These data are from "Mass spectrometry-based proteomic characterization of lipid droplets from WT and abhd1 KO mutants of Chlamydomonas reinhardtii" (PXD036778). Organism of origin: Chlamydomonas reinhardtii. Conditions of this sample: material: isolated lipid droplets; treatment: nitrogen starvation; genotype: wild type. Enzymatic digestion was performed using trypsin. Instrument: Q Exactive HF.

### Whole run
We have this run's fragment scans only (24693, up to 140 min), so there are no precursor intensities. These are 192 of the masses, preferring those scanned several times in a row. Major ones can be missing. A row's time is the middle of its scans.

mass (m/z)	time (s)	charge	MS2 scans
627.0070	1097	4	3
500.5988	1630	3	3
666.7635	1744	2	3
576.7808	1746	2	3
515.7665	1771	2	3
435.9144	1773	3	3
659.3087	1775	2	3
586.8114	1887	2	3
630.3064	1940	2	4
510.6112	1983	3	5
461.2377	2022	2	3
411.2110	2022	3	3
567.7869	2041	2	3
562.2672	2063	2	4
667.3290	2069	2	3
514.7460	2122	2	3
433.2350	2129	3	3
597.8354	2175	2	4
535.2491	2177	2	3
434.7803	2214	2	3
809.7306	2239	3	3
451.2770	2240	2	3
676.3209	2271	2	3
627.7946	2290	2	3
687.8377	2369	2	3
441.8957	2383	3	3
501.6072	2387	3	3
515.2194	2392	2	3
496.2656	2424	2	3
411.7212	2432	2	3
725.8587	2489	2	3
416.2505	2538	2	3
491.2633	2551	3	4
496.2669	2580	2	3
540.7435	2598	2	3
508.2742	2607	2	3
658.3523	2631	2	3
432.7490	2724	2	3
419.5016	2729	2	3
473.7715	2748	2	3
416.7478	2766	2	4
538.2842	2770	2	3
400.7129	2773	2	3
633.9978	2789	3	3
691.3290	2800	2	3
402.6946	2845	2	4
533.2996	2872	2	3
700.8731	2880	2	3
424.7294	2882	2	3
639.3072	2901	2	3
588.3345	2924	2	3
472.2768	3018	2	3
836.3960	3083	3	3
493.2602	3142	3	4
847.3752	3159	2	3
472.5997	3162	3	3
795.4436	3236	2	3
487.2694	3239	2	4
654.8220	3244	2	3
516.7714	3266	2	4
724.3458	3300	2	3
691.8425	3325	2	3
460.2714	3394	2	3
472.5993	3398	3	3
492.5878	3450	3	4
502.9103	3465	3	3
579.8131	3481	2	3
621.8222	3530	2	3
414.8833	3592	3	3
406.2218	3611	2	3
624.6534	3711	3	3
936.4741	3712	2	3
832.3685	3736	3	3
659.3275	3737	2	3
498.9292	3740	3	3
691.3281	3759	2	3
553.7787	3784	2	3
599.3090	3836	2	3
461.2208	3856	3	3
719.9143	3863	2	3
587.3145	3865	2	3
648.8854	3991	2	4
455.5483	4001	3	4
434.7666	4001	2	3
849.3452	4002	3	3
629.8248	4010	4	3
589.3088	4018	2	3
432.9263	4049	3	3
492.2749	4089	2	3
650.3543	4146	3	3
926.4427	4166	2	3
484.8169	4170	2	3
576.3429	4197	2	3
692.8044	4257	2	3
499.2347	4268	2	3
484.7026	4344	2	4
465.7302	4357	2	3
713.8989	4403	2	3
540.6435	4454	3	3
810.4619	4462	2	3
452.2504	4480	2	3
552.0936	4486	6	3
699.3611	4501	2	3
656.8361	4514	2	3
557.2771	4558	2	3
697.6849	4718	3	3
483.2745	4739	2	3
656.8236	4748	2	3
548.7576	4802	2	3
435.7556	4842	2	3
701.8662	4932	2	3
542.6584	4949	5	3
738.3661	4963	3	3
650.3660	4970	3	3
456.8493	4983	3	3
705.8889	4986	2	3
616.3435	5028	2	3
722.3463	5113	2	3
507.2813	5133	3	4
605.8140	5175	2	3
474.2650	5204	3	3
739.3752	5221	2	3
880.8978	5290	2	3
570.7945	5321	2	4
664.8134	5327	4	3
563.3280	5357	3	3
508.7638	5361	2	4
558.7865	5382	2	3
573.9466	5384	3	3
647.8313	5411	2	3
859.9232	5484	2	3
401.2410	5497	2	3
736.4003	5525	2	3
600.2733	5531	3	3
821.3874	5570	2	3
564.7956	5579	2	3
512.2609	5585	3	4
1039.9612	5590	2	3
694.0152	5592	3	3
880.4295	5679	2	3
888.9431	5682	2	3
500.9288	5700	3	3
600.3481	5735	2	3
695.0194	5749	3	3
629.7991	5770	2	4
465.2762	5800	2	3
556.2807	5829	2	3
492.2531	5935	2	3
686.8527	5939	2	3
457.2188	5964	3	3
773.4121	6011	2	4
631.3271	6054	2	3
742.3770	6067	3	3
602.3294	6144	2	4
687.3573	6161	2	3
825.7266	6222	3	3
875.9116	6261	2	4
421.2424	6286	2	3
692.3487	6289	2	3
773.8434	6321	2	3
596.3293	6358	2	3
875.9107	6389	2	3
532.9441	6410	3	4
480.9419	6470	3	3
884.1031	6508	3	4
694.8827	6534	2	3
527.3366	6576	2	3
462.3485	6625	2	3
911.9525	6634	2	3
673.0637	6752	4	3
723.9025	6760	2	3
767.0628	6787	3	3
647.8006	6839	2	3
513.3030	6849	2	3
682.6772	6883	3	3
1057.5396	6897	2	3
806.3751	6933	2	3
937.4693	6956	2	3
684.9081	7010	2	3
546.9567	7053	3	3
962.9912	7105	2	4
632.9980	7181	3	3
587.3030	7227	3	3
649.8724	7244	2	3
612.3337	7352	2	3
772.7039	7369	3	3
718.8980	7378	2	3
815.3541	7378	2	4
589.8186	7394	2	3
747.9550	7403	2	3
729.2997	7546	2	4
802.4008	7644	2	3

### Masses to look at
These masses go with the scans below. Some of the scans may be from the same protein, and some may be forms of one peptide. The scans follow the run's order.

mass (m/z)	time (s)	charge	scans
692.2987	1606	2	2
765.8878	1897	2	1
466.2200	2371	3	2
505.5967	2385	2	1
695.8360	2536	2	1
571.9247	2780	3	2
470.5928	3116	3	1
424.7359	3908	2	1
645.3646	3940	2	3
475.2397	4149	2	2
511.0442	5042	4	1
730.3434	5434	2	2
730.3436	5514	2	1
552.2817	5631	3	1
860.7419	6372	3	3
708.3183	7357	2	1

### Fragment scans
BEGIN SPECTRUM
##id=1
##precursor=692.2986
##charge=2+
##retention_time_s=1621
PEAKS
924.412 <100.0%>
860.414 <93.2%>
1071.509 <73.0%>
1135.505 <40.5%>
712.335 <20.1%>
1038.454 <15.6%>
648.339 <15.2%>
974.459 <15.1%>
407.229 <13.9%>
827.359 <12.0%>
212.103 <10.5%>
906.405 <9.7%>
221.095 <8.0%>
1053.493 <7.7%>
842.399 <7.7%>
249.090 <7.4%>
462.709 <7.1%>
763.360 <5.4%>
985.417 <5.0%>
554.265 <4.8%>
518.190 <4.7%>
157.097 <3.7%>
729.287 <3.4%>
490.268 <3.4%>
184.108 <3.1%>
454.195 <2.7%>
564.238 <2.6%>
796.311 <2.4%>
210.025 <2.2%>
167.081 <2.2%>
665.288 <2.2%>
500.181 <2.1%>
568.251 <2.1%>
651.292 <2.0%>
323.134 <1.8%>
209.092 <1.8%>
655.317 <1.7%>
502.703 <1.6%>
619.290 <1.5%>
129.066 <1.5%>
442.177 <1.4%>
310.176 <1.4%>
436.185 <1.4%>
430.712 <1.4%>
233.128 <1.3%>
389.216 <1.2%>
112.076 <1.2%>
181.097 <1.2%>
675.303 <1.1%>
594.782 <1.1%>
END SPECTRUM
Putative peptide: M(+15.99)TPNPDGTM(+15.99)PYK
Match confidence: confident
Competing matches: -
Protein: Mitochondrial substrate carrier protein (CHLRE_16g672650v5, A0A2K3CVN0)
Fragment matches: 310.176 is y2 | 407.229 is y3 | 554.265 is y4 | 655.317 is y5 | 712.335 is y6 | 827.359 is y7 | 924.412 is y8 | 462.709 is y8(2+) | 1038.454 is y9 | 1135.505 is y10 | 249.090 is b2 | 729.287 is b7 | 389.216 is y3-H2O | 490.268 is y4-CH4SO | 648.339 is y6-CH4SO | 763.360 is y7-CH4SO | 860.414 is y8-CH4SO | 906.405 is y8-H2O | 430.712 is y8-CH4SO(2+) | 454.195 is y8-NH3(2+) | 974.459 is y9-CH4SO | 1071.509 is y10-CH4SO | 442.177 is b4-H2O | 665.288 is b7-CH4SO | 221.095 is a2 | 184.108 is internal PN-CO | 212.103 is internal PN | 518.190 is internal PDGTM(+15.99)

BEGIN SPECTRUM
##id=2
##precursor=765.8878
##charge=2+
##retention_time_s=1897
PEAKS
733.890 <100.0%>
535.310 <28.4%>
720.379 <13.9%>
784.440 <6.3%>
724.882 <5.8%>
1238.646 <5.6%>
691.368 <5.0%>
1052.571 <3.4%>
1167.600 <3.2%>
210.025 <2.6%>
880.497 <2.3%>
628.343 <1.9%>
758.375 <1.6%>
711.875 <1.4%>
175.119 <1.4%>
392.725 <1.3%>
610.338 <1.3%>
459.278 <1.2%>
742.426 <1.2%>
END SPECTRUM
Putative peptide: M(+15.99)QADATLPVEQRR
Match confidence: probable
Competing matches: -
Protein: Mitochondrial substrate carrier protein (CHLRE_16g672650v5, A0A2K3CVN0)
Fragment matches: 175.119 is y1 | 459.278 is y3 | 784.440 is y6 | 392.725 is y6(2+) | 535.310 is y9(2+) | 628.343 is y11(2+) | 880.497 is y7-NH3 | 1238.646 is y11-NH3 | 733.890 is prec-CH4SO(2+)

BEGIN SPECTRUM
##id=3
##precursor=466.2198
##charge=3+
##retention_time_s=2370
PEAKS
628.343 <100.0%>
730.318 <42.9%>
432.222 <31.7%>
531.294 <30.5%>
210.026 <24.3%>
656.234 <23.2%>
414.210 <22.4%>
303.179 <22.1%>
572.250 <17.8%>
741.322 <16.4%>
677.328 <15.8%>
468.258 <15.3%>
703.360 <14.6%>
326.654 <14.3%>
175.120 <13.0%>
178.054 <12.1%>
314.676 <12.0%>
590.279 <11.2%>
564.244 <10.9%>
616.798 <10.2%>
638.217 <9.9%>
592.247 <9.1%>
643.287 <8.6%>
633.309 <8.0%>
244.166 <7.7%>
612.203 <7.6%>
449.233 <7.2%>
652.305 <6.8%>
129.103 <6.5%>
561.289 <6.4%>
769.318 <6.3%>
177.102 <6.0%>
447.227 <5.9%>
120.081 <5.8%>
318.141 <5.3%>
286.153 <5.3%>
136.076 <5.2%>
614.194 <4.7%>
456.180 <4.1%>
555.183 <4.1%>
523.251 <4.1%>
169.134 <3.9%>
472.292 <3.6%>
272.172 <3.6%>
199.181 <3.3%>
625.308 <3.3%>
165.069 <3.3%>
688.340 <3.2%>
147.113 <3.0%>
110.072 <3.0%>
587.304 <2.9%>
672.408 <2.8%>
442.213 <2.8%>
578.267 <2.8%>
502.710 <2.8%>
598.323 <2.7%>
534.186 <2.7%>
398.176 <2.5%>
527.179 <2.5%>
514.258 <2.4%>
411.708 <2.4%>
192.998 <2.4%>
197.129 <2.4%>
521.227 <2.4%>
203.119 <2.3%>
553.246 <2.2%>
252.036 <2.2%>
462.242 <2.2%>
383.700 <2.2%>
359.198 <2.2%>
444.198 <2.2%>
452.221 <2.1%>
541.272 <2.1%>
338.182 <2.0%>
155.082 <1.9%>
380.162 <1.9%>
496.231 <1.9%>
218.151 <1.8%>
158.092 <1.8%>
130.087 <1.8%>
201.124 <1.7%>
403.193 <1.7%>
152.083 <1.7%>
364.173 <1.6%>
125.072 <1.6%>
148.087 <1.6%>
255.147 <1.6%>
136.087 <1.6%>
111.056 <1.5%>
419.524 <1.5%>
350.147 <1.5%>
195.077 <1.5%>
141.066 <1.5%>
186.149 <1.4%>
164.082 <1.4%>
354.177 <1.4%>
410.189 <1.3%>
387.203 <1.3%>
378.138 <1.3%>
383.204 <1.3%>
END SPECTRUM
Putative peptide: M(+15.99)QADATLPVEQR with a sodium ion in place of a proton (+21.982 Da) (unlocalised)
Match confidence: probable
Competing matches: -
Protein: Mitochondrial substrate carrier protein (CHLRE_16g672650v5, A0A2K3CVN0)
Fragment matches: 175.120 is y1 | 303.179 is y2 | 432.222 is y3 | 531.294 is y4 | 628.343 is y5 | 314.676 is y5(2+) | 561.289 is y10(2+) | 625.308 is y11(2+) | 555.183 is b5 | 656.234 is b6 | 769.318 is b7 | 158.092 is y1-NH3 | 286.153 is y2-NH3 | 414.210 is y3-H2O | 514.258 is y4-NH3 | 616.798 is y11-NH3(2+) | 638.217 is b6-H2O | 741.322 is a7 | 169.134 is internal PV-CO | 197.129 is internal PV

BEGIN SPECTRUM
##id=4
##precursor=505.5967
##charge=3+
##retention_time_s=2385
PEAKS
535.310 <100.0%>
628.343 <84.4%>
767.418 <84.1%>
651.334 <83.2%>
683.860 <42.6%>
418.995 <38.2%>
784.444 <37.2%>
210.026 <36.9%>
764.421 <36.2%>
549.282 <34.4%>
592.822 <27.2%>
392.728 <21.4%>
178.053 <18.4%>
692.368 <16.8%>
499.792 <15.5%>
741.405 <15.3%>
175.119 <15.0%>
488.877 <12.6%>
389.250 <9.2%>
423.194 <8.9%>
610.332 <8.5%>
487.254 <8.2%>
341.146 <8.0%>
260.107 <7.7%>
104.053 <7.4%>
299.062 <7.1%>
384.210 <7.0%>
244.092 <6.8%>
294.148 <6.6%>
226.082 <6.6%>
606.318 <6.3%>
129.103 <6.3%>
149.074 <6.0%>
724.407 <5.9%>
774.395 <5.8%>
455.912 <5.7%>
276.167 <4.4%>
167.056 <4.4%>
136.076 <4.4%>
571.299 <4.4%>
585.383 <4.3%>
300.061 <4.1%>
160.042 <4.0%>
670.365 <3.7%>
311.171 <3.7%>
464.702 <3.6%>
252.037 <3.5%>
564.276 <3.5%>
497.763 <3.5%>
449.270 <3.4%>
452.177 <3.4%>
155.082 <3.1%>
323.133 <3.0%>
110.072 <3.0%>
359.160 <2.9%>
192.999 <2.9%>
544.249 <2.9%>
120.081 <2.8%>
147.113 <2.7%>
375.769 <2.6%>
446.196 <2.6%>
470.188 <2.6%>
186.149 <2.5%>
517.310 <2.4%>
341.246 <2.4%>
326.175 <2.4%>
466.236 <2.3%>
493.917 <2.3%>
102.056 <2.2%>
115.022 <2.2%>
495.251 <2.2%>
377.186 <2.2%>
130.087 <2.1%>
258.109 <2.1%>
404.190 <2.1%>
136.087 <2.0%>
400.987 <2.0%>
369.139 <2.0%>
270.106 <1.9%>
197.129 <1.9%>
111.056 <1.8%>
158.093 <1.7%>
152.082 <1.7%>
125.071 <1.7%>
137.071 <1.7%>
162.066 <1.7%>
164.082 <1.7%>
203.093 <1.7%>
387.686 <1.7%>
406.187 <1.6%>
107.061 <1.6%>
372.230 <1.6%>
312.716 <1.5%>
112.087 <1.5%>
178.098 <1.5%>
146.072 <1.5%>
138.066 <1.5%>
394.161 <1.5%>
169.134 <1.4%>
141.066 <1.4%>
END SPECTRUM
Relative to scan 2, this peptide measures about 15.99 Da lighter. Shared peaks include scan 2's y1, y6, y6(2+), y9(2+) and y11(2+).
Putative peptide: MQADATLPVEQRR
Match confidence: confident
Competing matches: -
Protein: Mitochondrial substrate carrier protein (CHLRE_16g672650v5, A0A2K3CVN0)
Fragment matches: 175.119 is y1 | 784.444 is y6 | 392.728 is y6(2+) | 449.270 is y7(2+) | 499.792 is y8(2+) | 535.310 is y9(2+) | 592.822 is y10(2+) | 628.343 is y11(2+) | 692.368 is y12(2+) | 260.107 is b2 | 158.093 is y1-NH3 | 571.299 is y4-NH3 | 670.365 is y5-NH3 | 767.418 is y6-NH3 | 384.210 is y6-NH3(2+) | 683.860 is y12-NH3(2+) | 169.134 is internal PV-CO | 197.129 is internal PV | 258.109 is internal EQ | 359.160 is internal ADAT | 610.332 is internal PVEQR | 102.056 is imm E | 104.053 is imm M | 112.087 is imm R-NH3

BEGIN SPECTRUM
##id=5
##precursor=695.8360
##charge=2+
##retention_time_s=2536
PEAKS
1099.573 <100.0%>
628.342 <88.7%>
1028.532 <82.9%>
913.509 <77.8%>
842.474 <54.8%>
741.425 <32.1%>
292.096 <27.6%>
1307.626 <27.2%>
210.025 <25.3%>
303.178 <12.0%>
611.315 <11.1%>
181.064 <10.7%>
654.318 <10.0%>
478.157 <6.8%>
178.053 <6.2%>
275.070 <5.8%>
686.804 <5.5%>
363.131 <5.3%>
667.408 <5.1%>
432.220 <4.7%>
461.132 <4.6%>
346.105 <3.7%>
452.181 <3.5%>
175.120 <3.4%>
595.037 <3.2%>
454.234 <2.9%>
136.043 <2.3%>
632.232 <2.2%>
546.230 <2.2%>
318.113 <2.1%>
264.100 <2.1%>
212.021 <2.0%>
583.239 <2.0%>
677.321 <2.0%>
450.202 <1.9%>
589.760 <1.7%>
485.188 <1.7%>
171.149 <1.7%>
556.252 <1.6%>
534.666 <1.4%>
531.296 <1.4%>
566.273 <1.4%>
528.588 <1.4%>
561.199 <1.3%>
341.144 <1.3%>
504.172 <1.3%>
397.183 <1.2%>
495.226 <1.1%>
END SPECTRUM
Relative to scan 3, this peptide measures about 5.98 Da lighter. Recurring here: that scan's y1, y2, y3 and y5.
Putative peptide: M(+31.99)QADATLPVEQR
Match confidence: probable
Competing matches: -
Protein: Mitochondrial substrate carrier protein (CHLRE_16g672650v5, A0A2K3CVN0)
Fragment matches: 175.120 is y1 | 303.178 is y2 | 432.220 is y3 | 628.342 is y5 | 741.425 is y6 | 842.474 is y7 | 913.509 is y8 | 1028.532 is y9 | 1099.573 is y10 | 292.096 is b2 | 363.131 is b3 | 478.157 is b4 | 611.315 is y5-NH3 | 275.070 is b2-NH3 | 346.105 is b3-NH3 | 461.132 is b4-NH3 | 632.232 is b6-H2O | 136.043 is a1 | 264.100 is a2

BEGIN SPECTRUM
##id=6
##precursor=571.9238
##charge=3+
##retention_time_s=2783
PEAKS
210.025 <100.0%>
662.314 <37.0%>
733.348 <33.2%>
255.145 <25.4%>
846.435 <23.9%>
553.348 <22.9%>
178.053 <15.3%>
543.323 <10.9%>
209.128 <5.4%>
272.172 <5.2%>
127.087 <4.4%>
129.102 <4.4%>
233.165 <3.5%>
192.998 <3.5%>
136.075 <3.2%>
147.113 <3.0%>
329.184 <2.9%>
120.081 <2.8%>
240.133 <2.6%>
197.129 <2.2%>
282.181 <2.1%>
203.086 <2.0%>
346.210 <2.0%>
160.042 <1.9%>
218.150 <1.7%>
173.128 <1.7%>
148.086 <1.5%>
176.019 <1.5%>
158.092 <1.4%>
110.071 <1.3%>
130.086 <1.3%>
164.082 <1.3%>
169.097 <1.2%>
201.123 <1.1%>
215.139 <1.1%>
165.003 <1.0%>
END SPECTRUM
Putative peptide: AMSLNM(+15.99)GM(+15.99)LASNDQAK
Match confidence: likely
Competing matches: AM(+15.99)SLNM(+15.99)GMLASNDQAK, unlikely; AM(+15.99)SLNMGM(+15.99)LASNDQAK, unlikely
These differ only in where the modification sits.
Protein: Mitochondrial substrate carrier protein (CHLRE_16g672650v5, A0A2K3CVN0)
Fragment matches, assuming the first: 147.113 is y1 | 218.150 is y2 | 346.210 is y3 | 662.314 is y6 | 733.348 is y7 | 846.435 is y8 | 203.086 is b2 | 129.102 is y1-H2O | 130.086 is y1-NH3 | 201.123 is y2-NH3 | 329.184 is y3-NH3

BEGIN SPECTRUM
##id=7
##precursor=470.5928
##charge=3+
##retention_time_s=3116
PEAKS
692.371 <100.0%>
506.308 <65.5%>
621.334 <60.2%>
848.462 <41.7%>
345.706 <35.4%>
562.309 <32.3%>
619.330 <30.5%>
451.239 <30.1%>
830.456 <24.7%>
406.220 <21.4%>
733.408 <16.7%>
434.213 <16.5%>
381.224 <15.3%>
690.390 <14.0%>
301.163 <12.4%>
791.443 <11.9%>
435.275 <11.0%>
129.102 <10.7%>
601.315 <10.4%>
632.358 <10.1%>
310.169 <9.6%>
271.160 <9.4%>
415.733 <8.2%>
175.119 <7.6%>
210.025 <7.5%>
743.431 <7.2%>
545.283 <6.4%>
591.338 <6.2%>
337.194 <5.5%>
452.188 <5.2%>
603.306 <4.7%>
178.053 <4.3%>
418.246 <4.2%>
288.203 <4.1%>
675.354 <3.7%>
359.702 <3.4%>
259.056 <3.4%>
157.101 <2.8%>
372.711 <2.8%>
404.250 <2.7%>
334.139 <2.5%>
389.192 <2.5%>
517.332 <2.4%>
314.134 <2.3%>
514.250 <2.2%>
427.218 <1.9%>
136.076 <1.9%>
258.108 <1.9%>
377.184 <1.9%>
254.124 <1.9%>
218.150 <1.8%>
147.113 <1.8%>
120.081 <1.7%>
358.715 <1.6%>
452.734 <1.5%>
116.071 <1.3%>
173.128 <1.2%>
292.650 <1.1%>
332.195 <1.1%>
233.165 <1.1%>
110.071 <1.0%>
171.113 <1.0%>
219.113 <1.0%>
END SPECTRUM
Putative peptide: RNYKGVADAFIR
Match confidence: confident
Competing matches: -
Protein: Mitochondrial substrate carrier protein (CHLRE_16g672650v5, A0A2K3CVN0)
Fragment matches: 175.119 is y1 | 288.203 is y2 | 435.275 is y3 | 506.308 is y4 | 621.334 is y5 | 692.371 is y6 | 791.443 is y7 | 848.462 is y8 | 434.213 is b3 | 562.309 is b4 | 619.330 is b5 | 310.169 is b5(2+) | 359.702 is b6(2+) | 452.734 is b8(2+) | 418.246 is y3-NH3 | 830.456 is y8-H2O | 415.733 is y8-H2O(2+) | 254.124 is b2-NH3 | 545.283 is b4-NH3 | 601.315 is b5-H2O | 301.163 is b5-H2O(2+) | 406.220 is a3 | 591.338 is a5 | 171.113 is internal VA | 219.113 is internal AF | 258.108 is internal ADA | 332.195 is internal AFI | 334.139 is internal DAF | 120.081 is imm F | 136.076 is imm Y

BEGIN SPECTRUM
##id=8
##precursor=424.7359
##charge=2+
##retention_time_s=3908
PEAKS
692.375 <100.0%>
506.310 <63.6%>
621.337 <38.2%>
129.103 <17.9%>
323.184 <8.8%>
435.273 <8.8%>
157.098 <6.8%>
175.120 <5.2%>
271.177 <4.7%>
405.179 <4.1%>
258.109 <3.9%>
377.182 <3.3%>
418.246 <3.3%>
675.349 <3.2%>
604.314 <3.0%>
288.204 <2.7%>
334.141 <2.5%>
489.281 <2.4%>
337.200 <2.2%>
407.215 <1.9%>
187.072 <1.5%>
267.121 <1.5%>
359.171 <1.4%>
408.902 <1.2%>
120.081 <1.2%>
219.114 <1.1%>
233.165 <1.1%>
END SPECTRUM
Against scan 7, the neutral mass is about 561.30 Da lighter. Shared peaks include scan 7's y1, y2, y3, y4, y5 and y6.
Putative peptide: GVADAFIR
Match confidence: confident
Competing matches: -
Protein: Mitochondrial substrate carrier protein (CHLRE_16g672650v5, A0A2K3CVN0)
Fragment matches: 175.120 is y1 | 288.204 is y2 | 435.273 is y3 | 506.310 is y4 | 621.337 is y5 | 692.375 is y6 | 157.098 is b2 | 271.177 is y2-NH3 | 418.246 is y3-NH3 | 489.281 is y4-NH3 | 604.314 is y5-NH3 | 675.349 is y6-NH3 | 129.103 is a2 | 187.072 is internal AD | 219.114 is internal AF | 258.109 is internal ADA | 334.141 is internal DAF | 405.179 is internal ADAF | 120.081 is imm F

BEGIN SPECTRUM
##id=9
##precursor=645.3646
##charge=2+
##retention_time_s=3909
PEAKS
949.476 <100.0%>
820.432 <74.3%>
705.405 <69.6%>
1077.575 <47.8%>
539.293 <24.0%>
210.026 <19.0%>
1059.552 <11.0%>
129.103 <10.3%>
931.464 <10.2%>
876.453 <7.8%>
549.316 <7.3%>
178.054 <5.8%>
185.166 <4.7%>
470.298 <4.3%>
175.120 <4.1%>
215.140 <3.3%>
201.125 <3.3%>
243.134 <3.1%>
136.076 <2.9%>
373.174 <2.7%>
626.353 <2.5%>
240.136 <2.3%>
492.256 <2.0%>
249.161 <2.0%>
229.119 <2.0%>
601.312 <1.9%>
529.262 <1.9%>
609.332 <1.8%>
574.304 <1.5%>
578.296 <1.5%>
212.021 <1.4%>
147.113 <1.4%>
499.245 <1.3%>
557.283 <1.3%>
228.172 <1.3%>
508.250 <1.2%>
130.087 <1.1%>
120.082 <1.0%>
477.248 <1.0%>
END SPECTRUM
Putative peptide: IVKEDGVGGLFR
Match confidence: confident
Competing matches: -
Protein: Mitochondrial substrate carrier protein (CHLRE_16g672650v5, A0A2K3CVN0)
Fragment matches: 175.120 is y1 | 549.316 is y5 | 705.405 is y7 | 820.432 is y8 | 949.476 is y9 | 1077.575 is y10 | 539.293 is y10(2+) | 470.298 is b4 | 931.464 is y9-H2O | 1059.552 is y10-H2O | 185.166 is a2 | 228.172 is internal VK | 373.174 is internal KED | 120.082 is imm F

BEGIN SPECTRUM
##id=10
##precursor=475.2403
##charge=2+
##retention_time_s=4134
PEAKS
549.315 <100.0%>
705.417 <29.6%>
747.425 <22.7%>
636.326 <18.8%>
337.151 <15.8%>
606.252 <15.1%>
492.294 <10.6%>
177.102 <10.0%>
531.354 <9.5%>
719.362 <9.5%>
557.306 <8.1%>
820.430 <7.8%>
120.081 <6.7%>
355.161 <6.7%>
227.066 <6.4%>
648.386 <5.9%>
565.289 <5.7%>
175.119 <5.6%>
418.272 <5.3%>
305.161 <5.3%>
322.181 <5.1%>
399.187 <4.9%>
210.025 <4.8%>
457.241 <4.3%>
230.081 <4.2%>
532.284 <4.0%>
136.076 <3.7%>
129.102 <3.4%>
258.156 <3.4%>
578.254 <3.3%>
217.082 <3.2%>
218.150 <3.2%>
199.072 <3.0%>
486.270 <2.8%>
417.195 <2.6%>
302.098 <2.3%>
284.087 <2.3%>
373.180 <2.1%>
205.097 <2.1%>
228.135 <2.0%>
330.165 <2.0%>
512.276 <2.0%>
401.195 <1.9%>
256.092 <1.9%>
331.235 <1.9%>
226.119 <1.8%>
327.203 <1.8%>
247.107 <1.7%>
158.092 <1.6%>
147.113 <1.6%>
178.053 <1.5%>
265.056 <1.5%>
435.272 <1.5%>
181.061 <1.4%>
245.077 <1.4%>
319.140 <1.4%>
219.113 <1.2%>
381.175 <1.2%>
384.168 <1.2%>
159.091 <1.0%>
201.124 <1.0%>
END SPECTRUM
Against scan 9, this peptide measures about 340.25 Da lighter. Shared peaks include that scan's y1, y5 and y8.
Putative peptide: EDGVGGLFR
Match confidence: confident
Competing matches: -
Protein: Mitochondrial substrate carrier protein (CHLRE_16g672650v5, A0A2K3CVN0)
Fragment matches: 175.119 is y1 | 435.272 is y3 | 492.294 is y4 | 549.315 is y5 | 648.386 is y6 | 820.430 is y8 | 245.077 is b2 | 302.098 is b3 | 158.092 is y1-NH3 | 305.161 is y2-NH3 | 532.284 is y5-NH3 | 227.066 is b2-H2O | 284.087 is b3-H2O | 217.082 is a2 | 228.135 is internal GGL | 327.203 is internal VGGL | 120.081 is imm F

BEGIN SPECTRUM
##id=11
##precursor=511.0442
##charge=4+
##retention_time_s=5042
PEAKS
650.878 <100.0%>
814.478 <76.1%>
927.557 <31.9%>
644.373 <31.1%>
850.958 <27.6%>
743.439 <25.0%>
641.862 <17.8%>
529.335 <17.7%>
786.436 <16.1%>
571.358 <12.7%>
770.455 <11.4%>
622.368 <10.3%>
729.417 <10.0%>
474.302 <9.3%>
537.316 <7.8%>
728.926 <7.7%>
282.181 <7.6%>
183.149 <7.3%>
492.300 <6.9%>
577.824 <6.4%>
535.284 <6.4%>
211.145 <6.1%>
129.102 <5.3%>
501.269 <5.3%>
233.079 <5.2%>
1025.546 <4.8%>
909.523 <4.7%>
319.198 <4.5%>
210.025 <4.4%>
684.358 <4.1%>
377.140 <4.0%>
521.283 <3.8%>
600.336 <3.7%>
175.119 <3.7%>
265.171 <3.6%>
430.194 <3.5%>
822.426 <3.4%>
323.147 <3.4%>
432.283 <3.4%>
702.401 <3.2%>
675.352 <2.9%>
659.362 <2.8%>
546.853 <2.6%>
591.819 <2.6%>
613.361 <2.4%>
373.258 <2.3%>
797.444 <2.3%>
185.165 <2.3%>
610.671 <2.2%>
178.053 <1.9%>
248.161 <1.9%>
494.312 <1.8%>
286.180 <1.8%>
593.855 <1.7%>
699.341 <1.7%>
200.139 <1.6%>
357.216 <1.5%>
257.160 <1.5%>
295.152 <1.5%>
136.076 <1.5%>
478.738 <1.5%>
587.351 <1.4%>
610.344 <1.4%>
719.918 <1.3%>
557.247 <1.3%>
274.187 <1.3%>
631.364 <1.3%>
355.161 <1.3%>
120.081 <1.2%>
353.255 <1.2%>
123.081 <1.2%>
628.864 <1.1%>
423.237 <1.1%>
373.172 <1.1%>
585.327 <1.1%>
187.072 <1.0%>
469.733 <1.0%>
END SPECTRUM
Putative peptide: IVKEDGVGGLFRGAAPTVVR
Match confidence: confident
Competing matches: -
Protein: Mitochondrial substrate carrier protein (CHLRE_16g672650v5, A0A2K3CVN0)
Fragment matches: 175.119 is y1 | 274.187 is y2 | 373.258 is y3 | 474.302 is y4 | 571.358 is y5 | 286.180 is y5(2+) | 357.216 is y7(2+) | 770.455 is y8 | 537.316 is y10(2+) | 593.855 is y11(2+) | 622.368 is y12(2+) | 650.878 is y13(2+) | 728.926 is y15(2+) | 786.436 is y16(2+) | 850.958 is y17(2+) | 610.344 is y18(3+) | 585.327 is b5 | 257.160 is y2-NH3 | 909.523 is y9-NH3 | 613.361 is y12-H2O(2+) | 719.918 is y15-H2O(2+) | 185.165 is a2 | 355.161 is internal KED-H2O | 373.172 is internal KED | 430.194 is internal KEDG | 120.081 is imm F

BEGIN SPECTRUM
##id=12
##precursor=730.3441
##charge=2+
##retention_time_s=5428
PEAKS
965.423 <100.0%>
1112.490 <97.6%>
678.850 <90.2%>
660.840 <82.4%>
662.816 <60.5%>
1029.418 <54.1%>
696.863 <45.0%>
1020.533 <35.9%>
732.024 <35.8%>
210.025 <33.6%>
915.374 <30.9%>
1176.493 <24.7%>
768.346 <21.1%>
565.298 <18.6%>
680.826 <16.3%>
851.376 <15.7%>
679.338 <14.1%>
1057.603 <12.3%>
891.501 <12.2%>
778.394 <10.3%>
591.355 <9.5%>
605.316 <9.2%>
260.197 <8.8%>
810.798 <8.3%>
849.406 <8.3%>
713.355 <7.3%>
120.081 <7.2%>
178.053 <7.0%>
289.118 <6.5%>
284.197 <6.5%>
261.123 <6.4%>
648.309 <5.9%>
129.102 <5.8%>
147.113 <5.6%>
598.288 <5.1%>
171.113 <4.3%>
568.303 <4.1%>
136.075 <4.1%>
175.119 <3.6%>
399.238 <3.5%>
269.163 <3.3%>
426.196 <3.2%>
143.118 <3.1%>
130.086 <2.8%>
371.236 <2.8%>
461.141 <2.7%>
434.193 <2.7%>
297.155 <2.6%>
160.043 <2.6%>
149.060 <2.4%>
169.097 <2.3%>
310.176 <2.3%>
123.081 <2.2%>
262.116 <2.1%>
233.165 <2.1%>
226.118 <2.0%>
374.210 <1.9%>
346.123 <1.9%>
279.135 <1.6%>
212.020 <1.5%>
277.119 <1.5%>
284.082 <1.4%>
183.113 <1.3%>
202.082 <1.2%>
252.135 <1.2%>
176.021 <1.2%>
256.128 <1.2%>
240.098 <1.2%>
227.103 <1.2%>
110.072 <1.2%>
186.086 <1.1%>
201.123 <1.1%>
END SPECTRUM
Putative peptide: LGIFNM(+15.99)M(+31.99)SEELK
Match confidence: probable
Competing matches: -
Protein: Mitochondrial substrate carrier protein (CHLRE_16g672650v5, A0A2K3CVN0)
Fragment matches: 147.113 is y1 | 260.197 is y2 | 605.316 is y5 | 768.346 is y6 | 915.374 is y7 | 1029.418 is y8 | 1176.493 is y9 | 171.113 is b2 | 284.197 is b3 | 129.102 is y1-H2O | 130.086 is y1-NH3 | 965.423 is y8-CH4SO | 1112.490 is y9-CH4SO | 143.118 is a2 | 120.081 is imm F

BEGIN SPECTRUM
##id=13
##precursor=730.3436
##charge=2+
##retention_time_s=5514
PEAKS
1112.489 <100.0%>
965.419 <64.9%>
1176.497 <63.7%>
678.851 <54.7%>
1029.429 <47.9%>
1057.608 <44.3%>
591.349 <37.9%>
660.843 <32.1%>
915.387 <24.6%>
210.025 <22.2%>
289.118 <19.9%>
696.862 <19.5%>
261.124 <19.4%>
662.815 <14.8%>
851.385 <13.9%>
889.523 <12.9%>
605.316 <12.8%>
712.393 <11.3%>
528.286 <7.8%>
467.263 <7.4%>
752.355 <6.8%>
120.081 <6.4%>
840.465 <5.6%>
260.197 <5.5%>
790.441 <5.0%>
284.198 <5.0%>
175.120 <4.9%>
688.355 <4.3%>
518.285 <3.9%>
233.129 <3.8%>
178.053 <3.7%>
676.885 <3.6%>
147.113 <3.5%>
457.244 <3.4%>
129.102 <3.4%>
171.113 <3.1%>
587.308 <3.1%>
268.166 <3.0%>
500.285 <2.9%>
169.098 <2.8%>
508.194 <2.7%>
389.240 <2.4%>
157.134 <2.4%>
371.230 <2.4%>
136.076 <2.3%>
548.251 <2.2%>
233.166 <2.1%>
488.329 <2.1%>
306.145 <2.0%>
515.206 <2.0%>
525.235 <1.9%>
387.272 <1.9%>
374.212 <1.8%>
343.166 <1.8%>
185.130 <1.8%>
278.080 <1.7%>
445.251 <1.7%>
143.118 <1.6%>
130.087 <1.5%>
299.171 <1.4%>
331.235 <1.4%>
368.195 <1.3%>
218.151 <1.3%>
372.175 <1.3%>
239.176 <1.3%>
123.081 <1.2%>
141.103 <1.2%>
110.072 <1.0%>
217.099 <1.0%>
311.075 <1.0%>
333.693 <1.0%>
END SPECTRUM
Same precursor as scan 12. A modification may sit on another residue here, which would move the fragments between the two sites. The peaks in common include that scan's b2, b3, y1, y2, y5, y7, y8 and y9.
Putative peptide: LGIFNM(+31.99)M(+15.99)SEELK
Match confidence: probable
Competing matches: -
Protein: Mitochondrial substrate carrier protein (CHLRE_16g672650v5, A0A2K3CVN0)
Fragment matches: 147.113 is y1 | 260.197 is y2 | 389.240 is y3 | 518.285 is y4 | 605.316 is y5 | 752.355 is y6 | 915.387 is y7 | 1029.429 is y8 | 1176.497 is y9 | 171.113 is b2 | 284.198 is b3 | 129.102 is y1-H2O | 130.087 is y1-NH3 | 371.230 is y3-H2O | 587.308 is y5-H2O | 688.355 is y6-CH4SO | 851.385 is y7-CH4SO | 1112.489 is y9-CH4SO | 528.286 is b5-NH3 | 143.118 is a2 | 372.175 is internal EEL | 120.081 is imm F

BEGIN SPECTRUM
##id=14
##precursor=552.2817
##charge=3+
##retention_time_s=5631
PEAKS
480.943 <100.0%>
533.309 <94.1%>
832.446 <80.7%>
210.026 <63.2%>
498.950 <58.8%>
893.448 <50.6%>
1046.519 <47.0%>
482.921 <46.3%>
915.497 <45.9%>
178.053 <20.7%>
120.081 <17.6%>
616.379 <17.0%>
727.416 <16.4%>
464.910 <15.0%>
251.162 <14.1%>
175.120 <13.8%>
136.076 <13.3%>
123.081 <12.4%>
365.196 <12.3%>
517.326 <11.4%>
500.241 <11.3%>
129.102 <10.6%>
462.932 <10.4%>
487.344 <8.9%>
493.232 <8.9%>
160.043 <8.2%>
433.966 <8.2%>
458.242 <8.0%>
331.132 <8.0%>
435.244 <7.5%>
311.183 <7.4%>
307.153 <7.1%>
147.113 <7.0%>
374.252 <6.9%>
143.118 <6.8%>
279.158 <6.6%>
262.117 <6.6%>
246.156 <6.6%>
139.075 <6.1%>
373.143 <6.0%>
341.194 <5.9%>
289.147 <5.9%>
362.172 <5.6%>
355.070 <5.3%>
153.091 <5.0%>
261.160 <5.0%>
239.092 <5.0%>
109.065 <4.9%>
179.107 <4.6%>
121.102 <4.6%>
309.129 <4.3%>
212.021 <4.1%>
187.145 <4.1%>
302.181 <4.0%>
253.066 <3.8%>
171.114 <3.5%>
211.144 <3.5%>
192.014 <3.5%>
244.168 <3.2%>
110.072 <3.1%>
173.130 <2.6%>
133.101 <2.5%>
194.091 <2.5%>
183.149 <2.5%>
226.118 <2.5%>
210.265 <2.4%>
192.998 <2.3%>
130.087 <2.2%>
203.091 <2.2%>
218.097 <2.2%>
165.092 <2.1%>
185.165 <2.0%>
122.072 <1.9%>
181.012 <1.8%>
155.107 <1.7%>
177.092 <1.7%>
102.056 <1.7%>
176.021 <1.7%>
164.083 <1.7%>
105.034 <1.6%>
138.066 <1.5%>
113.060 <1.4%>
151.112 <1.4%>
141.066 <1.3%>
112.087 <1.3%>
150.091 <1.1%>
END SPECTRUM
Putative peptide: LGIFNMM(+15.99)SEELKAR
Match confidence: possible
Competing matches: LGIFNM(+15.99)MSEELKAR, possible
These differ only in where the modification sits.
Protein: Mitochondrial substrate carrier protein (CHLRE_16g672650v5, A0A2K3CVN0)
Fragment matches, assuming the first: 175.120 is y1 | 246.156 is y2 | 374.252 is y3 | 487.344 is y4 | 244.168 is y4(2+) | 616.379 is y5 | 832.446 is y7 | 171.114 is b2 | 727.416 is y6-H2O | 915.497 is y8-CH4SO | 143.118 is a2 | 102.056 is imm E | 112.087 is imm R-NH3 | 120.081 is imm F

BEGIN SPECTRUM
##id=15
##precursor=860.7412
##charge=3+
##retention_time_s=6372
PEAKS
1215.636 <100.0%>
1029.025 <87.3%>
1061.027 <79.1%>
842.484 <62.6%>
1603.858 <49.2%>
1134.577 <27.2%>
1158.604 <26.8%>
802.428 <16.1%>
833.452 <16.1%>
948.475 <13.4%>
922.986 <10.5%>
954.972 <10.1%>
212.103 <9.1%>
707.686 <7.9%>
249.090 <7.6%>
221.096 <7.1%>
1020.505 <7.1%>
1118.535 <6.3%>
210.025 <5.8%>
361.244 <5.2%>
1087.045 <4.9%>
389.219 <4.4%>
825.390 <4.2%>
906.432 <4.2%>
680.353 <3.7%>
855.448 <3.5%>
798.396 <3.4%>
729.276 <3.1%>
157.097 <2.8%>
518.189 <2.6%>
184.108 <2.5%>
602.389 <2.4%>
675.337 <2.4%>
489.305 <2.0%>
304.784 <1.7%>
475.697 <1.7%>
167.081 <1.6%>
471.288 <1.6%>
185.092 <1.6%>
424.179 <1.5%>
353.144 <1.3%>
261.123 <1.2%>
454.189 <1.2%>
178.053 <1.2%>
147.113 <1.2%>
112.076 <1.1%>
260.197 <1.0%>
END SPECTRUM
Relative to scan 1, this peptide measures about 1196.62 Da heavier. Shared peaks include that scan's b2 and b7. Moved by the same mass, divided by the ion's charge: scan 1's y3 to 1603.858 (y14 here), y8(2+) to 1061.027 (y19(2+) here).
Putative peptide: M(+15.99)TPNPDGTM(+15.99)PYKGPIDC(+57.02)ALQTLK
Match confidence: confident
Competing matches: -
Protein: Mitochondrial substrate carrier protein (CHLRE_16g672650v5, A0A2K3CVN0)
Fragment matches: 147.113 is y1 | 260.197 is y2 | 361.244 is y3 | 489.305 is y4 | 602.389 is y5 | 833.452 is y7 | 948.475 is y8 | 1158.604 is y10 | 1215.636 is y11 | 1603.858 is y14 | 802.428 is y14(2+) | 954.972 is y17(2+) | 1061.027 is y19(2+) | 249.090 is b2 | 729.276 is b7 | 471.288 is y4-H2O | 922.986 is y17-CH4SO(2+) | 1029.025 is y19-CH4SO(2+) | 185.092 is b2-CH4SO | 221.096 is a2 | 184.108 is internal PN-CO | 212.103 is internal PN | 261.123 is internal PY | 389.219 is internal PYK | 424.179 is internal PNPD | 518.189 is internal PDGTM(+15.99)

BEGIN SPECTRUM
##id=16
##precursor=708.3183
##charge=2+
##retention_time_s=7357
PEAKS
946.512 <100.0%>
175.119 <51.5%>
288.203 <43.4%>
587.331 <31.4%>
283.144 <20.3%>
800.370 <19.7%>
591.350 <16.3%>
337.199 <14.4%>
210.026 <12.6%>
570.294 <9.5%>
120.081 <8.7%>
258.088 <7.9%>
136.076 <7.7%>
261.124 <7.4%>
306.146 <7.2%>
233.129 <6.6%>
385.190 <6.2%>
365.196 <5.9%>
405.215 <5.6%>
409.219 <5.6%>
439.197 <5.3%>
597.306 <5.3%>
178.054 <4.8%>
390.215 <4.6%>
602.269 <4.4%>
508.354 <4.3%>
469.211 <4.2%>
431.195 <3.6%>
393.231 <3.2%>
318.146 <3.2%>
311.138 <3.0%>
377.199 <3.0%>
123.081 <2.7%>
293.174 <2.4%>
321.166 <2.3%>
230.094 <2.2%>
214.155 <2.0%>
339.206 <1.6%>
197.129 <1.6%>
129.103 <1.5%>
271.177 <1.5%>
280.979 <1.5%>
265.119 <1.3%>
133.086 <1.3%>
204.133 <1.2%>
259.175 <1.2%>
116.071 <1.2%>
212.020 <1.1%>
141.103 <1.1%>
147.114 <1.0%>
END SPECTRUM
Putative peptide: FYTGFPTYC(+47.98)IR
Match confidence: probable
Competing matches: -
Protein: Mitochondrial substrate carrier protein (CHLRE_16g672650v5, A0A2K3CVN0)
Fragment matches: 175.119 is y1 | 288.203 is y2 | 439.197 is y3 | 602.269 is y4 | 800.370 is y6 | 311.138 is b2 | 469.211 is b4 | 271.177 is y2-NH3 | 283.144 is a2 | 306.146 is internal TGF | 120.081 is imm F | 136.076 is imm Y

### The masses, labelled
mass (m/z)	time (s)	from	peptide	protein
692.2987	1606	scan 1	M(+15.99)TPNPDGTM(+15.99)PYK	Mitochondrial substrate carrier protein (A0A2K3CVN0)
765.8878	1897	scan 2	M(+15.99)QADATLPVEQRR	Mitochondrial substrate carrier protein (A0A2K3CVN0)
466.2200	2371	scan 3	M(+15.99)QADATLPVEQR + a sodium ion in place of a proton (+21.982 Da) (site open)	Mitochondrial substrate carrier protein (A0A2K3CVN0)
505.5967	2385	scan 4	MQADATLPVEQRR	Mitochondrial substrate carrier protein (A0A2K3CVN0)
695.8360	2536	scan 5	M(+31.99)QADATLPVEQR	Mitochondrial substrate carrier protein (A0A2K3CVN0)
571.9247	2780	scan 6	AMSLNM(+15.99)GM(+15.99)LASNDQAK (site uncertain)	Mitochondrial substrate carrier protein (A0A2K3CVN0)
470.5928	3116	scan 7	RNYKGVADAFIR	Mitochondrial substrate carrier protein (A0A2K3CVN0)
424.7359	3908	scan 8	GVADAFIR	Mitochondrial substrate carrier protein (A0A2K3CVN0)
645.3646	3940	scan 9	IVKEDGVGGLFR	Mitochondrial substrate carrier protein (A0A2K3CVN0)
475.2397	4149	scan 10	EDGVGGLFR	Mitochondrial substrate carrier protein (A0A2K3CVN0)
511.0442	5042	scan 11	IVKEDGVGGLFRGAAPTVVR	Mitochondrial substrate carrier protein (A0A2K3CVN0)
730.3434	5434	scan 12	LGIFNM(+15.99)M(+31.99)SEELK	Mitochondrial substrate carrier protein (A0A2K3CVN0)
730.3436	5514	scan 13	LGIFNM(+31.99)M(+15.99)SEELK	Mitochondrial substrate carrier protein (A0A2K3CVN0)
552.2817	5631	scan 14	LGIFNMM(+15.99)SEELKAR (site uncertain)	Mitochondrial substrate carrier protein (A0A2K3CVN0)
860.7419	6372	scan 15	M(+15.99)TPNPDGTM(+15.99)PYKGPIDC(+57.02)ALQTLK	Mitochondrial substrate carrier protein (A0A2K3CVN0)
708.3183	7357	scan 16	FYTGFPTYC(+47.98)IR	Mitochondrial substrate carrier protein (A0A2K3CVN0)

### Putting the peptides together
- Scans 1, 2, 3, 4, 5, 6, 7, 8, 9, 10, 11, 12, 13, 14, 15 and 16: 13 peptides of Mitochondrial substrate carrier protein (CHLRE_16g672650v5, A0A2K3CVN0). These scans cover residues 60-73, 109-168, 212-234 and 241-251 of its 275 residues.